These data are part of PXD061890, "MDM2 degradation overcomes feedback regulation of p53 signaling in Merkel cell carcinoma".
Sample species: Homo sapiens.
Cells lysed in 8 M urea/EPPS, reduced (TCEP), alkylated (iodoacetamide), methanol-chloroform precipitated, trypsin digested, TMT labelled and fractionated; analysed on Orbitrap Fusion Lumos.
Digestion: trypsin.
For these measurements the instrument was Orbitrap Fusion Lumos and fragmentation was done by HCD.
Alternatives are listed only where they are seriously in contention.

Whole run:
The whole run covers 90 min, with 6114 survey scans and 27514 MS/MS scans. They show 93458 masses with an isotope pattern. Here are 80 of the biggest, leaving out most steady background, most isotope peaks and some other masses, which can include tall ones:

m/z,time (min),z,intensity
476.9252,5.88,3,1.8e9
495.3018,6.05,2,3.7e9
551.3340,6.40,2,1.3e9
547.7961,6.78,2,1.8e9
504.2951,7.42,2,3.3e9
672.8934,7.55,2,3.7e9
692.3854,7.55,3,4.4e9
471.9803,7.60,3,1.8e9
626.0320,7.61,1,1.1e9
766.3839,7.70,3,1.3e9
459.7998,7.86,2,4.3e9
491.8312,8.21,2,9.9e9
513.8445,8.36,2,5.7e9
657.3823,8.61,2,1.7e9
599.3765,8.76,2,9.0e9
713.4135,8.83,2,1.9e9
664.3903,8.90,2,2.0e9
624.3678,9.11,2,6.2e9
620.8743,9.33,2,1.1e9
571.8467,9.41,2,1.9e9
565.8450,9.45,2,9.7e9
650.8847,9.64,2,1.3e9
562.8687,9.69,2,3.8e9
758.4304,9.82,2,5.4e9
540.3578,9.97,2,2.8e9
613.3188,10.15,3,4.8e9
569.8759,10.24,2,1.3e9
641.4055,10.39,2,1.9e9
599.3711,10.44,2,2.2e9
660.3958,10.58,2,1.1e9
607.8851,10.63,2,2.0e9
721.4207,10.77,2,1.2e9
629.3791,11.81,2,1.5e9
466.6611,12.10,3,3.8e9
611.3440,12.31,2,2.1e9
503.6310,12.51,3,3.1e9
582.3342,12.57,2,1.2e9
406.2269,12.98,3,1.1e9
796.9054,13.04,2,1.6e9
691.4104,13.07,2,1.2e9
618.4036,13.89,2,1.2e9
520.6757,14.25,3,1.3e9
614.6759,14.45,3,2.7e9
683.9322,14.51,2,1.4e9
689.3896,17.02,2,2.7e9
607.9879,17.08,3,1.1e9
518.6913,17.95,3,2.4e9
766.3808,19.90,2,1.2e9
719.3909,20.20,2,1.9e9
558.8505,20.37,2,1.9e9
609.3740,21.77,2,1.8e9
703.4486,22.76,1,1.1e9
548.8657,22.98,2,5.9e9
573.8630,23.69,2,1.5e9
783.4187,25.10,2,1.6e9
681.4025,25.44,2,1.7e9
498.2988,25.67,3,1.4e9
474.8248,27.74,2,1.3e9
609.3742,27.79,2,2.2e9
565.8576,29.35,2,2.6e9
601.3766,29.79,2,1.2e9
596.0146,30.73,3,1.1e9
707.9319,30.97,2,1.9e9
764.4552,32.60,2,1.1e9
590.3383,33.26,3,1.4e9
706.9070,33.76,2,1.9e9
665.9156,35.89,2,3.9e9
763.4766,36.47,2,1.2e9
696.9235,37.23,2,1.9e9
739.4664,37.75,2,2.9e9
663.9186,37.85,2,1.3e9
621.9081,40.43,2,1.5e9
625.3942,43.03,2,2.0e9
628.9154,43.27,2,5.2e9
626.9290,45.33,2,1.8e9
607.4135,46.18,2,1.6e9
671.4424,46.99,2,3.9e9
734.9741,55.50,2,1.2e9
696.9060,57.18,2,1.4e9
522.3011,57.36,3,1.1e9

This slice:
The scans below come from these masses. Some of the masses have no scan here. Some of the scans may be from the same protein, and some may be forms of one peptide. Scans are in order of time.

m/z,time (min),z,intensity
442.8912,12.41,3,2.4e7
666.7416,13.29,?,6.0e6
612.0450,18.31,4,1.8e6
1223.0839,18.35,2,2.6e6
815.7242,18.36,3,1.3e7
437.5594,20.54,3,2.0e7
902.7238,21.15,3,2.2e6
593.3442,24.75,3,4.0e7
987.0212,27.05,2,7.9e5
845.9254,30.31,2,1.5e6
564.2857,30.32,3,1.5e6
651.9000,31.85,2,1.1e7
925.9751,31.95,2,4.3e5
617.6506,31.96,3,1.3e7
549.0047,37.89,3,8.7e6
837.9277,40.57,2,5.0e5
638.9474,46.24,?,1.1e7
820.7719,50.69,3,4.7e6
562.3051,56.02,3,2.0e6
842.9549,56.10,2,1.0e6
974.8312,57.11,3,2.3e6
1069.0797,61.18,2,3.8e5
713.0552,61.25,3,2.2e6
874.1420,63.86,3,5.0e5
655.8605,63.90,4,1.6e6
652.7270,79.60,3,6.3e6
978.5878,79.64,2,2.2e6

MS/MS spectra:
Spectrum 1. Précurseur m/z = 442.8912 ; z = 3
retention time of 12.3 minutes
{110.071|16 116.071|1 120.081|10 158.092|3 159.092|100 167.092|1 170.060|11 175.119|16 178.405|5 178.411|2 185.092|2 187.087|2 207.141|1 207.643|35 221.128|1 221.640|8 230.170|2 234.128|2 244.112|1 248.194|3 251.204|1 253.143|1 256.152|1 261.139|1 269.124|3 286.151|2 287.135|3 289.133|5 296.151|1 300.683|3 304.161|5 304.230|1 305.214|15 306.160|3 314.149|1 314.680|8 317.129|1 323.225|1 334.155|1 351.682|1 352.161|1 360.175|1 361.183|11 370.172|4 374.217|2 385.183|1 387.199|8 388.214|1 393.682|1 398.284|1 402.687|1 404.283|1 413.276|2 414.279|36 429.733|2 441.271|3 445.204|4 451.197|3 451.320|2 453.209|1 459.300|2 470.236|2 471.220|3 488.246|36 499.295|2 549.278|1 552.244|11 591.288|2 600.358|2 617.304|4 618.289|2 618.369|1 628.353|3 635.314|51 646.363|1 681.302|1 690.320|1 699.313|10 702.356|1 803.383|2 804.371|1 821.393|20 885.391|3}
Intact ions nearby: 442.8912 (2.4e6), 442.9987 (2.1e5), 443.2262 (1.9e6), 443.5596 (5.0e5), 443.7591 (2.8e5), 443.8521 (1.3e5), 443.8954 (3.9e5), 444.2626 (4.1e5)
Peak labels:
175.119	y1
304.161	y2
451.197	y3
552.244	y4
699.313	y5
885.391	y6
221.640	b1^2
628.353	b2
314.680	b2^2
388.214	b3^2
158.092	y1-NH3
286.151	y2-H2O
287.135	y2-NH3
387.199	y3-CH4SO
488.246	y4-CH4SO
635.314	y5-CH4SO
681.302	y5-H2O
821.393	y6-CH4SO
429.733	b4-H2O^2
414.279	a1
600.358	a2
306.160	int. WF-CO
334.155	int. WF
110.071	immonium H
120.081	immonium F
159.092	immonium W
305.214	intact tag
Candidate peptides:
1. (tmtpro)-HWFTM(ox)ER (high, 99%)
Protein: V-type proton ATPase subunit S1 (ATP6AP1, Q15904)

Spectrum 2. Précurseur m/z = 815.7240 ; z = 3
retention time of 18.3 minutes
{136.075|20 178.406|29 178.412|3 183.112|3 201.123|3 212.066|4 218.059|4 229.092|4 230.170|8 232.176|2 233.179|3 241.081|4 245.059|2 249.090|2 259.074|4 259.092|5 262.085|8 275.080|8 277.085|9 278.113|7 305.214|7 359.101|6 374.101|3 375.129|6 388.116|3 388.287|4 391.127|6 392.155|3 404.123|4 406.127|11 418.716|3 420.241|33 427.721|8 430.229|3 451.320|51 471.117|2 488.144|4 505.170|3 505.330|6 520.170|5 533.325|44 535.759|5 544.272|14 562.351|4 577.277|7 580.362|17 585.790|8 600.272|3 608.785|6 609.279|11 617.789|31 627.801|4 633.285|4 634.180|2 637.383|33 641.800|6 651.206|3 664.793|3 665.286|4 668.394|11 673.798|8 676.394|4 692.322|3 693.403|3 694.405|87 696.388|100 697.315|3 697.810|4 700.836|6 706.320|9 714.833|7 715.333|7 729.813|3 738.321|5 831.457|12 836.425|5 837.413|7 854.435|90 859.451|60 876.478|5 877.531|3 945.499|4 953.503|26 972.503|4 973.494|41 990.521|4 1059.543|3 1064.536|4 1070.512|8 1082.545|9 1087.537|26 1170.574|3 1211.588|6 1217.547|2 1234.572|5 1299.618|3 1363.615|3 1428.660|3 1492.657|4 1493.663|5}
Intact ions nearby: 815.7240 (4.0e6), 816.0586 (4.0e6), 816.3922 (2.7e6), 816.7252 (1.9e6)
Peak labels:
451.320	y1
580.362	y2
637.383	y3
694.405	y4
854.435	y5
427.721	y5^2
953.503	y6
1082.545	y7
1211.588	y8
420.241	b1
533.325	b2
696.388	b3
859.451	b4
973.494	b5
1087.537	b6
1234.572	b7
1363.615	b8
1492.657	b9
562.351	y2-H2O
676.394	y4-H2O
836.425	y5-H2O
837.413	y5-NH3
418.716	y5-H2O^2
1064.536	y7-H2O
1070.512	b6-NH3
1170.574	b7-CH4SO
1217.547	b7-NH3
1299.618	b8-CH4SO
1428.660	b9-CH4SO
505.330	a2
668.394	a3
831.457	a4
945.499	a5
1059.543	a6
218.059	int. C(cam)G
229.092	int. NN
241.081	int. EE-H2O
249.090	int. M(ox)E-CO
259.074	int. M(ox)E-H2O
259.092	int. EE
262.085	int. NM(ox)
275.080	int. C(cam)GG
277.085	int. M(ox)E
278.113	int. YN
388.116	int. M(ox)EE-H2O
391.127	int. NM(ox)E
392.155	int. YNN
404.123	int. C(cam)GGE
406.127	int. M(ox)EE
505.170	int. NNM(ox)E
520.170	int. NM(ox)EE
136.075	immonium Y
305.214	intact tag
1493.663	b9 isotope
Candidate peptides:
1. (tmtpro)-DIYYNNM(ox)EEVC(cam)GGEK(tmtpro) (high, 99%)
Protein: Atlastin-3 (ATL3, Q6DD88)

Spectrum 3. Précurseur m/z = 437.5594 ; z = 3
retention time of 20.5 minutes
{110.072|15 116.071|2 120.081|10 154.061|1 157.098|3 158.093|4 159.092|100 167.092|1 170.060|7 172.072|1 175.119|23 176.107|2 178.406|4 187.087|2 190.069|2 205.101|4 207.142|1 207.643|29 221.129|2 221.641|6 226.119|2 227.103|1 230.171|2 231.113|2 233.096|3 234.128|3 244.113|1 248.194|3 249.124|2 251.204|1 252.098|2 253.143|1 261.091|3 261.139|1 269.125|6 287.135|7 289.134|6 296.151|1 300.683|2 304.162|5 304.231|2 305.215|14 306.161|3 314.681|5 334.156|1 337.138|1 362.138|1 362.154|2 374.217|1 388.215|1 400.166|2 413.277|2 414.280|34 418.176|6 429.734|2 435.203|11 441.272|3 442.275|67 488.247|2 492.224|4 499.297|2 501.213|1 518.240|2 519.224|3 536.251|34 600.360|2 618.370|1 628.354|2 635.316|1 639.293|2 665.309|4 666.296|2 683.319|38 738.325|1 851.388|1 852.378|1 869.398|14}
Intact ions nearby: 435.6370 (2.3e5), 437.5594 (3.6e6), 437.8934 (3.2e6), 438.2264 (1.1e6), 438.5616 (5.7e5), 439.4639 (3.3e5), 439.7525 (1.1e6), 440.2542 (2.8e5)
Against scan 1, this peptide measures about 16.00 Da lighter. Recurring here: scan 1's b1^2, b2, b2^2, b3^2, y1 and y2. Moved by the same mass: that scan's y3 to 435.203, y4 to 536.251, y5 to 683.319, y6 to 869.398.
Peak labels:
175.119	y1
304.162	y2
435.203	y3
536.251	y4
683.319	y5
869.398	y6
442.275	b1
221.641	b1^2
628.354	b2
314.681	b2^2
388.215	b3^2
158.093	y1-NH3
287.135	y2-NH3
418.176	y3-NH3
518.240	y4-H2O
519.224	y4-NH3
665.309	y5-H2O
666.296	y5-NH3
851.388	y6-H2O
852.378	y6-NH3
429.734	b4-H2O^2
414.280	a1
600.360	a2
205.101	int. TM-CO
221.129	int. FT-CO
231.113	int. FT-H2O
233.096	int. TM
249.124	int. FT
261.091	int. ME
306.161	int. WF-CO
334.156	int. WF
362.138	int. TME
110.072	immonium H
120.081	immonium F
159.092	immonium W
305.215	intact tag
Candidate peptides:
1. (tmtpro)-HWFTMER (high, 99%)
Protein: V-type proton ATPase subunit S1 (ATP6AP1, Q15904)

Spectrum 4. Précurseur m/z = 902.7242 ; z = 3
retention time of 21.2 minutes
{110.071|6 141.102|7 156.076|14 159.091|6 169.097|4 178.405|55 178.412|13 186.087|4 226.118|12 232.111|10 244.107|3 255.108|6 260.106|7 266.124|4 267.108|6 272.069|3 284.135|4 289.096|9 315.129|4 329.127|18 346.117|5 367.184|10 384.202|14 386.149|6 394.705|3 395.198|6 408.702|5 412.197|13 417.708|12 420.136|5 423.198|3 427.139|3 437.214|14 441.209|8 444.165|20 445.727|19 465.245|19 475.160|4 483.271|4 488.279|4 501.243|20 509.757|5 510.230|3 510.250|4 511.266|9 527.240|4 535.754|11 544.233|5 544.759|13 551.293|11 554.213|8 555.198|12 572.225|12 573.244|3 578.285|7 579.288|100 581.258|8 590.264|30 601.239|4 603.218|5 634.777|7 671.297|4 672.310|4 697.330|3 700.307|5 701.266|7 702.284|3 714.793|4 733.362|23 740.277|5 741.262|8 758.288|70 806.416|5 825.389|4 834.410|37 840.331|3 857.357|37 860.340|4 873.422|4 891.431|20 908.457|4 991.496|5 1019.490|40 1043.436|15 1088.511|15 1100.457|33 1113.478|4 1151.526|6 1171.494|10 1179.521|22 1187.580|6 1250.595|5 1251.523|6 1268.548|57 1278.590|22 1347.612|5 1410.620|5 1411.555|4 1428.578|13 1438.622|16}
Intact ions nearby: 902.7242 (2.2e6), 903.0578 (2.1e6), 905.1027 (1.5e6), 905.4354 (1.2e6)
Peak labels:
156.076	y1
284.135	y2
444.165	y3
572.225	y4
701.266	y5
758.288	y6
857.357	y7
1043.436	y8
1100.457	y9
1171.494	y10
1268.548	y11
634.777	y11^2
1428.578	y12
714.793	y12^2
465.245	b1
579.288	b2
733.362	b4
834.410	b5
891.431	b6
1019.490	b7
1179.521	b8
1278.590	b9
1438.622	b10
266.124	y2-H2O
267.108	y2-NH3
427.139	y3-NH3
554.213	y4-H2O
555.198	y4-NH3
740.277	y6-H2O
741.262	y6-NH3
840.331	y7-NH3
1251.523	y11-NH3
1411.555	y12-NH3
873.422	b6-H2O
551.293	a2
806.416	a5
991.496	a7
1151.526	a8
1250.595	a9
1410.620	a10
141.102	int. PA-CO
169.097	int. PA
186.087	int. GQ
226.118	int. PAG
232.111	int. C(cam)V-CO
244.107	int. GW
260.106	int. C(cam)V
289.096	int. QC(cam)
315.129	int. GEQ
329.127	int. C(cam)PA
346.117	int. GQC(cam)
386.149	int. C(cam)PAG
412.197	int. PAGW
420.136	int. C(cam)VC(cam)
441.209	int. PGTGQ
475.160	int. GEQC(cam)
511.266	int. PAGWV
601.239	int. PGTGQC(cam)
110.071	immonium H
159.091	immonium W
Candidate peptides:
1. (tmtpro)-C(cam)NPGTGQC(cam)VC(cam)PAGWVGEQC(cam)QH (high, 99%)
Protein: Attractin (ATRN, O75882)

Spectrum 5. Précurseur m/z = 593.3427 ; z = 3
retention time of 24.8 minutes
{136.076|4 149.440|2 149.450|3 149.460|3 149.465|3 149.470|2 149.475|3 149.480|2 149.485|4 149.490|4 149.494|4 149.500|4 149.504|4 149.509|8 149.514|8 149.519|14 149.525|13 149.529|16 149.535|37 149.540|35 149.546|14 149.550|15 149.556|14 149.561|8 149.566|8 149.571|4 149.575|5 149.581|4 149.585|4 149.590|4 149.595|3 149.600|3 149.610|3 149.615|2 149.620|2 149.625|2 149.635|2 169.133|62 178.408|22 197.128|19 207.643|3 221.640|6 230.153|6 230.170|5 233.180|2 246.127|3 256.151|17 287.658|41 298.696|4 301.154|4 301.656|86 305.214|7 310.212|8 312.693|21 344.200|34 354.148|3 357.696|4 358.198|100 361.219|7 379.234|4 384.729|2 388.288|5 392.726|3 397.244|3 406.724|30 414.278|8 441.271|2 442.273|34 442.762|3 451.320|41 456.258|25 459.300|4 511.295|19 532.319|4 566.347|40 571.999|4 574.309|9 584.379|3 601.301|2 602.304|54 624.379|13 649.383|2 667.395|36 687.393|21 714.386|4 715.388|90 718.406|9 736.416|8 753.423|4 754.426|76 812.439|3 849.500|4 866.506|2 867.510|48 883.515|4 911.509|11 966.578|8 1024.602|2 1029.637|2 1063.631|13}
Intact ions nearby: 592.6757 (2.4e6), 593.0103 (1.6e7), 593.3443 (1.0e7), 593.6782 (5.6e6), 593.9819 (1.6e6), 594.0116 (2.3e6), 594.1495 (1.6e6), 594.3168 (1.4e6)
Peak labels:
451.320	y1
566.347	y2
667.395	y3
754.426	y4
867.510	y5
966.578	y6
1063.631	y7
532.319	y7^2
442.273	b1
221.640	b1^2
602.304	b2
301.656	b2^2
715.388	b3
358.198	b3^2
812.439	b4
406.724	b4^2
911.509	b5
456.258	b5^2
1024.602	b6
649.383	y3-H2O
736.416	y4-H2O
849.500	y5-H2O
414.278	a1
574.309	a2
687.393	a3
883.515	a5
169.133	int. PV-CO
197.128	int. PV
310.212	int. LPV
397.244	int. PVLS
305.214	intact tag
Candidate peptides:
1. (tmtpro)-HC(cam)LPVLSTDK(tmtpro) (high, 99%)
Protein: COP9 signalosome complex subunit 6 (COPS6, Q7L5N1)

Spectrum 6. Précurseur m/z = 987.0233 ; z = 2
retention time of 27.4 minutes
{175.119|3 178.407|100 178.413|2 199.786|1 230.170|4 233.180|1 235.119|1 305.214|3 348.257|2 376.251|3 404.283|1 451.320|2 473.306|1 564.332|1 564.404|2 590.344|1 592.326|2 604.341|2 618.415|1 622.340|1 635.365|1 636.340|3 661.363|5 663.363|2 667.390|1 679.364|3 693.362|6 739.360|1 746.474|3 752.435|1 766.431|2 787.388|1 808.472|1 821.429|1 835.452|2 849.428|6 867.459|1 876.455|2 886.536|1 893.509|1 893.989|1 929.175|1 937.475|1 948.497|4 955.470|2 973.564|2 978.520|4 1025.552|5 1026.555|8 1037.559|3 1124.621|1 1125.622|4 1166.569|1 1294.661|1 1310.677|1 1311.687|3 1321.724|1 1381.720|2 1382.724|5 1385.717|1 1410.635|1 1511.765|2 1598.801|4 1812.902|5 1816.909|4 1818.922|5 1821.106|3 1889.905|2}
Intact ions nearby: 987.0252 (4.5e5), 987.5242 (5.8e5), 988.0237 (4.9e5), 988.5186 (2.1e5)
Peak labels:
175.119	y1
667.390	y5
1025.552	y8
1124.621	y9
1310.677	y11
1381.720	y12
376.251	b1
592.326	b3
663.363	b4
849.428	b6
948.497	b7
348.257	a1
564.332	a3
635.365	a4
821.429	a6
978.520	precursor-NH3^2
305.214	intact tag
Candidate peptides:
1. (tmtpro)-ASEAGEVPFNHEILR (fairly high, 90%)
Protein: COP9 signalosome complex subunit 6 (COPS6, Q7L5N1)
Probable second peptide in the scan: (tmtpro)-VLTQM(ox)GSPHNPISSVS/2 at m/z 987.52, with b3 618.415, b4 746.474, b5 893.509, y9 937.475, b7 1037.559, b10 1385.717

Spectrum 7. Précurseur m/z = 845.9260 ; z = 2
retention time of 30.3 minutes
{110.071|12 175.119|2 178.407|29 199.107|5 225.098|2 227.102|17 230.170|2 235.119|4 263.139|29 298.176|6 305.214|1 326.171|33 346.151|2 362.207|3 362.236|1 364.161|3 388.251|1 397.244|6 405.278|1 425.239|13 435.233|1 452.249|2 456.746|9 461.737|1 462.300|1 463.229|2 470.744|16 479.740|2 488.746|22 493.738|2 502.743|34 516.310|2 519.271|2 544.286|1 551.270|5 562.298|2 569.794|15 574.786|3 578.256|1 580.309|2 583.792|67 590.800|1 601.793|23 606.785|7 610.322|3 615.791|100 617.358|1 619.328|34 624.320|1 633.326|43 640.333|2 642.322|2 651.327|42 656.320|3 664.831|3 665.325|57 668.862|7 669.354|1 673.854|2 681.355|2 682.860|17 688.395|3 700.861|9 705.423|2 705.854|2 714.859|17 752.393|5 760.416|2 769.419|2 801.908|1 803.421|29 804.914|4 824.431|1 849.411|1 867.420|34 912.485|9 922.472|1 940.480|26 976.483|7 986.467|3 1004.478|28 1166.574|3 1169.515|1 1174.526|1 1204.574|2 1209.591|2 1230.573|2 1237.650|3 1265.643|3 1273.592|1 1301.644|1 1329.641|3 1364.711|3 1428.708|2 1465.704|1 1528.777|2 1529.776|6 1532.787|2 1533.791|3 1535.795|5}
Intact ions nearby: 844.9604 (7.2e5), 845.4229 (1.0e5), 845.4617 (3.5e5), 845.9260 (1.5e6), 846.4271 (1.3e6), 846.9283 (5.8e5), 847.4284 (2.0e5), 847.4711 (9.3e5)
Peak labels:
263.139	y2
362.207	y3
824.431	y7
452.249	b1
580.309	b2
681.355	b3
752.393	b4
867.420	b5
1004.478	b6
502.743	b6^2
551.270	b7^2
1230.573	b8
615.791	b8^2
1329.641	b9
665.325	b9^2
1428.708	b10
714.859	b10^2
669.354	y6-H2O
516.310	b2-CH4SO
562.298	b2-H2O
617.358	b3-CH4SO
688.395	b4-CH4SO
803.421	b5-CH4SO
849.411	b5-H2O
940.480	b6-CH4SO
986.467	b6-H2O
493.738	b6-H2O^2
1166.574	b8-CH4SO
606.785	b8-H2O^2
1265.643	b9-CH4SO
656.320	b9-H2O^2
1364.711	b10-CH4SO
705.854	b10-H2O^2
976.483	a6
1301.644	a9
326.171	int. PEV
346.151	int. HPE-H2O
364.161	int. HPE
425.239	int. PEVV
463.229	int. HPEV
110.071	immonium H
305.214	intact tag
Candidate peptides:
1. (tmtpro)-M(ox)QTADHPEVVPF (high, 99%)
Protein: Death domain-associated protein 6 (DAXX, Q9UER7)

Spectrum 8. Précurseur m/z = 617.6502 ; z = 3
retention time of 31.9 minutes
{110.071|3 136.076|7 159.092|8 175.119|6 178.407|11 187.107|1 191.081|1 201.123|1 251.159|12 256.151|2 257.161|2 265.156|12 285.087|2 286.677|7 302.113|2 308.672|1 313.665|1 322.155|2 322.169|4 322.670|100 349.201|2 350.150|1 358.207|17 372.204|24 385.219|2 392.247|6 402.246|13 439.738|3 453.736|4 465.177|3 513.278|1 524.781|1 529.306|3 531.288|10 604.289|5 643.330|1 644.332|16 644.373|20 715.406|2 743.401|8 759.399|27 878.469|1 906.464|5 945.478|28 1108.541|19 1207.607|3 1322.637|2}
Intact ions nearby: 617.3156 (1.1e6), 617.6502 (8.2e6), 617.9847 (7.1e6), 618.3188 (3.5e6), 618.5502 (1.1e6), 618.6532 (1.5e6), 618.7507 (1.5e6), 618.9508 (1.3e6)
Peak labels:
175.119	y1
402.246	y4
531.288	y5
644.373	y6
759.399	y7
945.478	y8
1108.541	y9
1207.607	y10
1322.637	y11
392.247	b1
529.306	b2
265.156	b2^2
644.332	b3
322.670	b3^2
743.401	b4
372.204	b4^2
906.464	b5
453.736	b5^2
604.289	b7^2
257.161	y2-NH3
385.219	y4-NH3
513.278	y5-H2O
256.151	b2-H2O^2
313.665	b3-H2O^2
715.406	a4
878.469	a5
302.113	int. WD
322.155	int. YW-CO
350.150	int. YW
465.177	int. YWD
110.071	immonium H
136.076	immonium Y
159.092	immonium W
Candidate peptides:
1. (tmtpro)-SHDVYWDIEGAVR (high, 99%)
Protein: GPI-anchor transamidase component PIGS (PIGS, Q96S52)

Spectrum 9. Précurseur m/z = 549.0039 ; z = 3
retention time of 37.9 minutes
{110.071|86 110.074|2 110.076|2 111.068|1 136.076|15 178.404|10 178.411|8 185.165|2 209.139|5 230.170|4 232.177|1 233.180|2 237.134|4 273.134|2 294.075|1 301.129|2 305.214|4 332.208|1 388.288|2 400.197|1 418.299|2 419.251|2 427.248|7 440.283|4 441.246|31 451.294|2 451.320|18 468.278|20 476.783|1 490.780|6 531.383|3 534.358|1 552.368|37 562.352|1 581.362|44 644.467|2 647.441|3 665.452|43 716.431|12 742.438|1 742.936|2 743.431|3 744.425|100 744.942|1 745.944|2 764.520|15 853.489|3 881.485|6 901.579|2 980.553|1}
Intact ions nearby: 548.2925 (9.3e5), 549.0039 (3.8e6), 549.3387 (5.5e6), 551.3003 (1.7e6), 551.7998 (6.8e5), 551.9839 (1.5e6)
Peak labels:
451.320	y1
552.368	y2
665.452	y3
764.520	y4
901.579	y5
451.294	y5^2
468.278	b1
581.362	b2
744.425	b3
881.485	b4
441.246	b4^2
980.553	b5
490.780	b5^2
534.358	y2-H2O
647.441	y3-H2O
440.283	a1
716.431	a3
853.489	a4
209.139	int. HV-CO
237.134	int. HV
273.134	int. YH-CO
301.129	int. YH
400.197	int. YHV
110.071	immonium H
136.076	immonium Y
305.214	intact tag
Candidate peptides:
1. (tmtpro)-YLYHVLTK(tmtpro) (medium, 65%)
2. (tmtpro)-YIYHVLTK(tmtpro) (very low, 35%)
Protein: Protein CLEC16A (CLEC16A, Q2KHT3) (or a close relative)

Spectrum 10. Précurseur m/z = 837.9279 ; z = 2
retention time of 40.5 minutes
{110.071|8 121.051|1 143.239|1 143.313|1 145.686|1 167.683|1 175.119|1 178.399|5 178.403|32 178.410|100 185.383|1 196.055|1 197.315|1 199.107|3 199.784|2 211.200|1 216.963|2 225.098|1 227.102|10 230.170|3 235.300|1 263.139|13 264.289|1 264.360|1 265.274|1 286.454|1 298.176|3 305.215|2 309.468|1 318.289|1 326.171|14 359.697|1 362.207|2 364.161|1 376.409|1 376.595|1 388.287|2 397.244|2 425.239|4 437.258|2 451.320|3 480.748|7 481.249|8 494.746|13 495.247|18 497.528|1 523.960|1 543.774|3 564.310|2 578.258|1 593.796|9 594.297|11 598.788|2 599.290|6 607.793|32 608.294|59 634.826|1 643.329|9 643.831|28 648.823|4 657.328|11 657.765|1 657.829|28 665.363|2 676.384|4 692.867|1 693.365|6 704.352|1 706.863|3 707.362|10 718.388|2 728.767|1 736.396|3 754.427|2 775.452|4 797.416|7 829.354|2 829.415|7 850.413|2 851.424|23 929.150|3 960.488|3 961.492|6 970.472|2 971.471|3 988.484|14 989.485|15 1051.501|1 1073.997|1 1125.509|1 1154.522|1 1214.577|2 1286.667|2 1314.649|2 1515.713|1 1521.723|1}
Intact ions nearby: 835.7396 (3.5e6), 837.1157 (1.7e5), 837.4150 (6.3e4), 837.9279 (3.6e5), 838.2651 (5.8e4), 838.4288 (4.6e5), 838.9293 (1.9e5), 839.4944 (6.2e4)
Relative to scan 7, the neutral mass is about 16.00 Da lighter. Recurring here: scan 7's y2 and y3. Shifted by that mass: scan 7's b2 to 564.310, b3 to 665.363, b4 to 736.396, b5 to 851.424, b6 to 988.484.
Peak labels:
263.139	y2
362.207	y3
564.310	b2
665.363	b3
736.396	b4
851.424	b5
988.484	b6
494.746	b6^2
1214.577	b8
607.793	b8^2
657.328	b9^2
706.863	b10^2
718.388	b4-H2O
970.472	b6-H2O
598.788	b8-H2O^2
960.488	a6
829.415	precursor-NH3^2
326.171	int. PEV
364.161	int. HPE
425.239	int. PEVV
110.071	immonium H
305.215	intact tag
989.485	b6 isotope
Candidate peptides:
1. (tmtpro)-MQTADHPEVVPF (high, 99%)
Protein: Death domain-associated protein 6 (DAXX, Q9UER7)

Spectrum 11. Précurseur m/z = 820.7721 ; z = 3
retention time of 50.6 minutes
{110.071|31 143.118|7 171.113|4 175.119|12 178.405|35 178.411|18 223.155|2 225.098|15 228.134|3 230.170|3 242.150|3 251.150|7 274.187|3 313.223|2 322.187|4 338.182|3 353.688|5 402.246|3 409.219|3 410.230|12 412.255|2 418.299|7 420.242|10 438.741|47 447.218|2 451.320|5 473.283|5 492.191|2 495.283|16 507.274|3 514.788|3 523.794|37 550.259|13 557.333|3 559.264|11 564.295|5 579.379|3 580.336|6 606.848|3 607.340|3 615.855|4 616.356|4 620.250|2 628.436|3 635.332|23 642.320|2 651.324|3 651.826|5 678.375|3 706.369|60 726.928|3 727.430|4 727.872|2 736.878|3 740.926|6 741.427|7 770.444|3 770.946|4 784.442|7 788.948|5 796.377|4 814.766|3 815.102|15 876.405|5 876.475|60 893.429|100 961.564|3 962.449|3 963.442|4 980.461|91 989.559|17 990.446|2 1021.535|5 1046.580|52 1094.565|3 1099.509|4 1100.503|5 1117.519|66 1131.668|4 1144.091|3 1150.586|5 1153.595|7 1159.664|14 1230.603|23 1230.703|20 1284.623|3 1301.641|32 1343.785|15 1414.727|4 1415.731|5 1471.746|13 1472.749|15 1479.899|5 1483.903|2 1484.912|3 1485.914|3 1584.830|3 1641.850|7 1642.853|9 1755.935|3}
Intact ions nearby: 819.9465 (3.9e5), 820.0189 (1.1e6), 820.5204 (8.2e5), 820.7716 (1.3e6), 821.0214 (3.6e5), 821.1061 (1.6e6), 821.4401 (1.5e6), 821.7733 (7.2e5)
Peak labels:
175.119	y1
274.187	y2
402.246	y3
473.283	y4
796.377	y6
893.429	y7
447.218	y7^2
980.461	y8
1117.519	y9
559.264	y9^2
1230.603	y10
1301.641	y11
651.324	y11^2
1414.727	y12
1471.746	y13
1584.830	y14
1641.850	y15
420.242	b1
507.274	b2
564.295	b3
635.332	b4
706.369	b5
876.475	b7
989.559	b8
1046.580	b9
1159.664	b10
1230.703	b11
1343.785	b12
740.926	b13^2
784.442	b14^2
876.405	y7-NH3
962.449	y8-H2O
963.442	y8-NH3
1099.509	y9-H2O
1100.503	y9-NH3
550.259	y9-H2O^2
1284.623	y11-NH3
642.320	y11-H2O^2
607.340	a4
678.375	a5
961.564	a8
1131.668	a10
814.766	precursor-H2O^3
815.102	precursor-NH3^3
143.118	int. LG-CO
171.113	int. LG
223.155	int. LH-CO
225.098	int. HS
228.134	int. QV
242.150	int. ALG
251.150	int. LH
322.187	int. ALH
338.182	int. LHS
409.219	int. ALHS
492.191	int. PC(cam)YA
620.250	int. PC(cam)YAQ
110.071	immonium H
651.826	y11^2 isotope
741.427	b13^2 isotope
1415.731	y12 isotope
1472.749	y13 isotope
1642.853	y15 isotope
Candidate peptides:
1. (tmtpro)-DSGAALGLGIALHSPC(cam)YAQVR (high, 99%)
Protein: Glucose-6-phosphatase 3 (G6PC3, Q9BUM1)

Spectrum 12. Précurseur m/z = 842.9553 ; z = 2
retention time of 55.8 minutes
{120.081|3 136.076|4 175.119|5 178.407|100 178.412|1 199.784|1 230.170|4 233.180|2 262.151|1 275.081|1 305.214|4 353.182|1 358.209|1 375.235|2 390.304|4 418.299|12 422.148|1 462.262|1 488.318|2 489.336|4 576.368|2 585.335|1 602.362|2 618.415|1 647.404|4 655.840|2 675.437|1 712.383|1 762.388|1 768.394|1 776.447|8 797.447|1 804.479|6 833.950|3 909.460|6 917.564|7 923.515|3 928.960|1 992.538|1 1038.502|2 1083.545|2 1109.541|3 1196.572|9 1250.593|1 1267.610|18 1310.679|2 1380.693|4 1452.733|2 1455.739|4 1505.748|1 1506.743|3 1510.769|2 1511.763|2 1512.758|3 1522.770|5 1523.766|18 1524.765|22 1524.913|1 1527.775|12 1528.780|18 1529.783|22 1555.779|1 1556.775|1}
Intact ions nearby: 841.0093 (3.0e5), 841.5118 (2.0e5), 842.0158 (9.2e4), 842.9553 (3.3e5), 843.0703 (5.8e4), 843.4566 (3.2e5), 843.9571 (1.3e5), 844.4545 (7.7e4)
Peak labels:
175.119	y1
262.151	y2
375.235	y3
488.318	y4
602.362	y5
762.388	y6
909.460	y7
1038.502	y8
1109.541	y9
1196.572	y10
1267.610	y11
418.299	b1
489.336	b2
576.368	b3
647.404	b4
776.447	b5
923.515	b6
1083.545	b7
1310.679	b9
358.209	y3-NH3
585.335	y5-NH3
1250.593	y11-NH3
390.304	a1
833.950	precursor-H2O^2
422.148	int. FC(cam)N
120.081	immonium F
305.214	intact tag
Candidate peptides:
1. (tmtpro)-LASAEFC(cam)NILSR (high, 99%)
Protein: Death domain-associated protein 6 (DAXX, Q9UER7)

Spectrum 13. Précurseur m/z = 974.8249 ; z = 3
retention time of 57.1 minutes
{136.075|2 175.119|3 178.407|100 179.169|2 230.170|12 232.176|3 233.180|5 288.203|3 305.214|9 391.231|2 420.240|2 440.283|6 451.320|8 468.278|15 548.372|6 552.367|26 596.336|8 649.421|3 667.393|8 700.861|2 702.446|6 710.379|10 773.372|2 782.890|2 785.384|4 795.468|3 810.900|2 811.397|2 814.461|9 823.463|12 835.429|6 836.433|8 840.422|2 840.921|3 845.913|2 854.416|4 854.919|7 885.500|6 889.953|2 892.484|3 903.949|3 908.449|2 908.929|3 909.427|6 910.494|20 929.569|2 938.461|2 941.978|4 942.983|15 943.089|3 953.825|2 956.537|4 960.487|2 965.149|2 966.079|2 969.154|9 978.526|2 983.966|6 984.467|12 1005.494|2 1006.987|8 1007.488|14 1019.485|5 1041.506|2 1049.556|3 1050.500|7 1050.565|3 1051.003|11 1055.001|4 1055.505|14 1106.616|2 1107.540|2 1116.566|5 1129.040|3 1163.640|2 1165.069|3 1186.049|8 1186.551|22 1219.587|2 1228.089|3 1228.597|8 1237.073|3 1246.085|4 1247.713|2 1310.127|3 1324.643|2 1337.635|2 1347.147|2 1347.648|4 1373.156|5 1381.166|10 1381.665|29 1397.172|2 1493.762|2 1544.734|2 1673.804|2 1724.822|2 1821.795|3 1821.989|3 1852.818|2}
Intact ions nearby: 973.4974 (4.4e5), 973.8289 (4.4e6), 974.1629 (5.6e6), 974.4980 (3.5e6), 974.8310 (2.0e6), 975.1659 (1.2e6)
Peak labels: no assignments
Candidate peptides: not identified

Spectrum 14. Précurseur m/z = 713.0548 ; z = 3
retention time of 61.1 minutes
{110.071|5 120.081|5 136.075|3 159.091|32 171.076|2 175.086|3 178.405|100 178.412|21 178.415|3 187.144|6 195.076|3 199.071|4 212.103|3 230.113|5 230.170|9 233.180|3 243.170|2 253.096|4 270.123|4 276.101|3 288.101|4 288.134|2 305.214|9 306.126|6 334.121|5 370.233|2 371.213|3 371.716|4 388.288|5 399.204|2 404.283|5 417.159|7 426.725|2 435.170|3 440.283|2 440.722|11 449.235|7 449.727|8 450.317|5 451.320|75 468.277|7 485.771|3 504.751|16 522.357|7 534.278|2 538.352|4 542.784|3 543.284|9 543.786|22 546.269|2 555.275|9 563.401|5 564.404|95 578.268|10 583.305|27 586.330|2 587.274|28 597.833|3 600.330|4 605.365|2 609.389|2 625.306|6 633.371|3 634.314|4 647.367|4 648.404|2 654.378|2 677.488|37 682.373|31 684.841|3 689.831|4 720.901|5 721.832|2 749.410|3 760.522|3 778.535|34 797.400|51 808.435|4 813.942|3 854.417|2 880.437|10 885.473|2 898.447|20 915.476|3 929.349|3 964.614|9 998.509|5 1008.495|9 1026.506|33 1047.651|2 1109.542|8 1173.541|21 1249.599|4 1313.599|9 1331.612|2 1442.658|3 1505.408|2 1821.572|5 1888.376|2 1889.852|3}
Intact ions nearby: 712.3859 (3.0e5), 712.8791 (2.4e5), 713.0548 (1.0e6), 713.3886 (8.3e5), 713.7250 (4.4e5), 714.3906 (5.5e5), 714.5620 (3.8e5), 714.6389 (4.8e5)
Peak labels:
451.320	y1
564.404	y2
677.488	y3
778.535	y4
964.614	y5
468.277	b1
583.305	b2
682.373	b3
797.400	b4
898.447	b5
1026.506	b6
1173.541	b7
760.522	y4-H2O
1047.651	y6-CH4SO
880.437	b5-H2O
1008.495	b6-H2O
1109.542	b7-CH4SO
1442.658	b9-H2O
440.283	a1
654.378	a3
998.509	a6
212.103	int. TQ-H2O
230.113	int. TQ
270.123	int. WT-H2O
276.101	int. QM(ox)
288.134	int. WT
306.126	int. M(ox)W-CO
334.121	int. M(ox)W
417.159	int. M(ox)WT-H2O
435.170	int. M(ox)WT
136.075	immonium Y
159.091	immonium W
305.214	intact tag
Candidate peptides:
1. (tmtpro)-YDVDTQM(ox)WTILK(tmtpro) (high, 99%)
Protein: Attractin (ATRN, O75882)

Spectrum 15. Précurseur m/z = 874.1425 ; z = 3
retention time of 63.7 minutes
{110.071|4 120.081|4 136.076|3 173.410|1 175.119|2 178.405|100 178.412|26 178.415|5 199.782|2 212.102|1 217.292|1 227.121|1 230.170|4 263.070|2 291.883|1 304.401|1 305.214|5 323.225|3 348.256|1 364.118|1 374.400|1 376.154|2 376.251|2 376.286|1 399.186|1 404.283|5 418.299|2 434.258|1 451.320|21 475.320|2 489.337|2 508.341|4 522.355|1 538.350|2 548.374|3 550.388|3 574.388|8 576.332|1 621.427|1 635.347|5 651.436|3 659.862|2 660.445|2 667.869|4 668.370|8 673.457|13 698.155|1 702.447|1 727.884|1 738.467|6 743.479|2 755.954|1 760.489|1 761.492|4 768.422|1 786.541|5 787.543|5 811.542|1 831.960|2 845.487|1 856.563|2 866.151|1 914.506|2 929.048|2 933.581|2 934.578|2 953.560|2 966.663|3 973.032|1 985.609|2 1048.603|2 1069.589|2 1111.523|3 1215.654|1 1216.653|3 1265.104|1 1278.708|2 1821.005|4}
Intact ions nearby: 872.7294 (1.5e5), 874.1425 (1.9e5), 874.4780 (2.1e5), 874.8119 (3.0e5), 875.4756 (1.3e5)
Peak labels:
451.320	y1
550.388	y2
651.436	y3
738.467	y4
953.560	y6
1215.654	y8
404.283	b1
475.320	b2
574.388	b3
673.457	b4
786.541	b5
933.581	b6
1048.603	b7
376.286	a1
364.118	int. M(ox)DT
376.154	int. LM(ox)D
120.081	immonium F
305.214	intact tag
787.543	b5 isotope
934.578	b6 isotope
Candidate peptides:
1. (tmtpro)-VAVVLM(ox)DTQGAFDSQSTVK(tmtpro) (high, 99%)
Protein: Atlastin-3 (ATL3, Q6DD88)

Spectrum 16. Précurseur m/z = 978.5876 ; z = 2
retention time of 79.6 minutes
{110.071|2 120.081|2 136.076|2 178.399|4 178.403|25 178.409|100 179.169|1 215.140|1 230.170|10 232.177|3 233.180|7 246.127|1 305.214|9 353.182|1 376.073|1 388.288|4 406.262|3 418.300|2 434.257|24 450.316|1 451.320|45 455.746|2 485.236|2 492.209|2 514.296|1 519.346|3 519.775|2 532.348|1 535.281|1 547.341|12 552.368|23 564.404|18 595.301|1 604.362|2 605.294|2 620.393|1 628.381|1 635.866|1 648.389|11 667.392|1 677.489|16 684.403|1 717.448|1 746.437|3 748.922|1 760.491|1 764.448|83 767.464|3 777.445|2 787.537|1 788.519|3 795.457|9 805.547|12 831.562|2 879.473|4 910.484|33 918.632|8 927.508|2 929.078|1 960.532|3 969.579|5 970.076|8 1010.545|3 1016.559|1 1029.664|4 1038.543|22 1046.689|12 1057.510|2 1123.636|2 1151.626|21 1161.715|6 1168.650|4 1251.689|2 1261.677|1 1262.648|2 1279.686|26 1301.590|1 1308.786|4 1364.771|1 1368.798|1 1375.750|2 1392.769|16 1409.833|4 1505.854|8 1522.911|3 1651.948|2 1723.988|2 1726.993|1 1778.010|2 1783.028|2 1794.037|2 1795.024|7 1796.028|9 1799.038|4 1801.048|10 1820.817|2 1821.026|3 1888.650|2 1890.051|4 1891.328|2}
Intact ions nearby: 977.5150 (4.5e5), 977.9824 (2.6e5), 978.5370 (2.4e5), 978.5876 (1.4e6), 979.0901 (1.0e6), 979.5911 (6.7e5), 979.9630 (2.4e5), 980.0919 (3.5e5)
Peak labels:
451.320	y1
564.404	y2
677.489	y3
805.547	y4
918.632	y5
1046.689	y6
1161.715	y7
1308.786	y8
1409.833	y9
1522.911	y10
434.257	b1
547.341	b2
648.389	b3
795.457	b4
910.484	b5
1038.543	b6
1151.626	b7
1279.686	b8
1392.769	b9
1505.854	b10
787.537	y4-H2O
788.519	y4-NH3
1029.664	y6-NH3
777.445	b4-H2O
1261.677	b8-H2O
1262.648	b8-NH3
1375.750	b9-NH3
406.262	a1
519.346	a2
620.393	a3
767.464	a4
1010.545	a6
1123.636	a7
1251.689	a8
1364.771	a9
969.579	precursor-H2O^2
970.076	precursor-NH3^2
215.140	int. LT
485.236	int. DQLQ
492.209	int. TFDQ
120.081	immonium F
305.214	intact tag
Candidate peptides:
1. (tmtpro)-ELTFDQLQLLK(tmtpro) (high, 99%)
Protein: Glycerophosphocholine phosphodiesterase GPCPD1 (GPCPD1, Q9NPB8)

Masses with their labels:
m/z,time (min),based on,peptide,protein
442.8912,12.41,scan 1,(tmtpro)-HWFTM(ox)ER,ATP6AP1
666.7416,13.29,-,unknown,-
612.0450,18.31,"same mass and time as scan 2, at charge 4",(tmtpro)-DIYYNNM(ox)EEVC(cam)GGEK(tmtpro),ATL3
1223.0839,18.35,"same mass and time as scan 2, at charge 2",(tmtpro)-DIYYNNM(ox)EEVC(cam)GGEK(tmtpro),ATL3
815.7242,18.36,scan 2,(tmtpro)-DIYYNNM(ox)EEVC(cam)GGEK(tmtpro),ATL3
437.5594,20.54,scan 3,(tmtpro)-HWFTMER,ATP6AP1
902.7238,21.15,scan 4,(tmtpro)-C(cam)NPGTGQC(cam)VC(cam)PAGWVGEQC(cam)QH,ATRN
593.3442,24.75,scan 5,(tmtpro)-HC(cam)LPVLSTDK(tmtpro),COPS6
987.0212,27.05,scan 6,(tmtpro)-ASEAGEVPFNHEILR,COPS6
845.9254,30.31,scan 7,(tmtpro)-M(ox)QTADHPEVVPF,DAXX
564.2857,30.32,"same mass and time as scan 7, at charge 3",(tmtpro)-M(ox)QTADHPEVVPF,DAXX
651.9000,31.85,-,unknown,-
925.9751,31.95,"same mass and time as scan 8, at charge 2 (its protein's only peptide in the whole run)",(tmtpro)-SHDVYWDIEGAVR,PIGS (rests on one peptide)
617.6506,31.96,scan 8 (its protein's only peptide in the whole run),(tmtpro)-SHDVYWDIEGAVR,PIGS (rests on one peptide)
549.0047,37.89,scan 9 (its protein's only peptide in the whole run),(tmtpro)-YLYHVLTK(tmtpro) (I or L uncertain),CLEC16A (or a close relative) (rests on one peptide)
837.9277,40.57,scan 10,(tmtpro)-MQTADHPEVVPF,DAXX
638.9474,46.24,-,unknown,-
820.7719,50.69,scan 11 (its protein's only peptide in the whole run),(tmtpro)-DSGAALGLGIALHSPC(cam)YAQVR,G6PC3 (rests on one peptide)
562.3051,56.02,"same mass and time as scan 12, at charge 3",(tmtpro)-LASAEFC(cam)NILSR,DAXX
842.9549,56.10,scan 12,(tmtpro)-LASAEFC(cam)NILSR,DAXX
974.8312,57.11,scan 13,unknown,-
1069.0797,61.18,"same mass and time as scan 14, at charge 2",(tmtpro)-YDVDTQM(ox)WTILK(tmtpro),ATRN
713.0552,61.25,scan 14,(tmtpro)-YDVDTQM(ox)WTILK(tmtpro),ATRN
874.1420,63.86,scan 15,(tmtpro)-VAVVLM(ox)DTQGAFDSQSTVK(tmtpro),ATL3
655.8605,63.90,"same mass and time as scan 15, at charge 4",(tmtpro)-VAVVLM(ox)DTQGAFDSQSTVK(tmtpro),ATL3
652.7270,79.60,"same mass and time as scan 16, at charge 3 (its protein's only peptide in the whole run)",(tmtpro)-ELTFDQLQLLK(tmtpro),GPCPD1 (rests on one peptide)
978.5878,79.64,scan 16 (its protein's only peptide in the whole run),(tmtpro)-ELTFDQLQLLK(tmtpro),GPCPD1 (rests on one peptide)

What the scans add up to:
- Scans 2 and 15: 2 peptides of Atlastin-3 (ATL3, Q6DD88). These scans cover residues 136-154 and 361-375 of its 541 residues.
- Scans 4 and 14: 2 peptides of Attractin (ATRN, O75882). These scans cover residues 111-131 and 537-548 of its 1429 residues.
- Scans 5 and 6: 2 peptides of COP9 signalosome complex subunit 6 (COPS6, Q7L5N1). These scans cover residues 244-258 and 265-274 of its 327 residues.
- Scans 7, 10 and 12: 2 peptides of Death domain-associated protein 6 (DAXX, Q9UER7). These scans cover residues 76-87 and 100-111 of its 740 residues.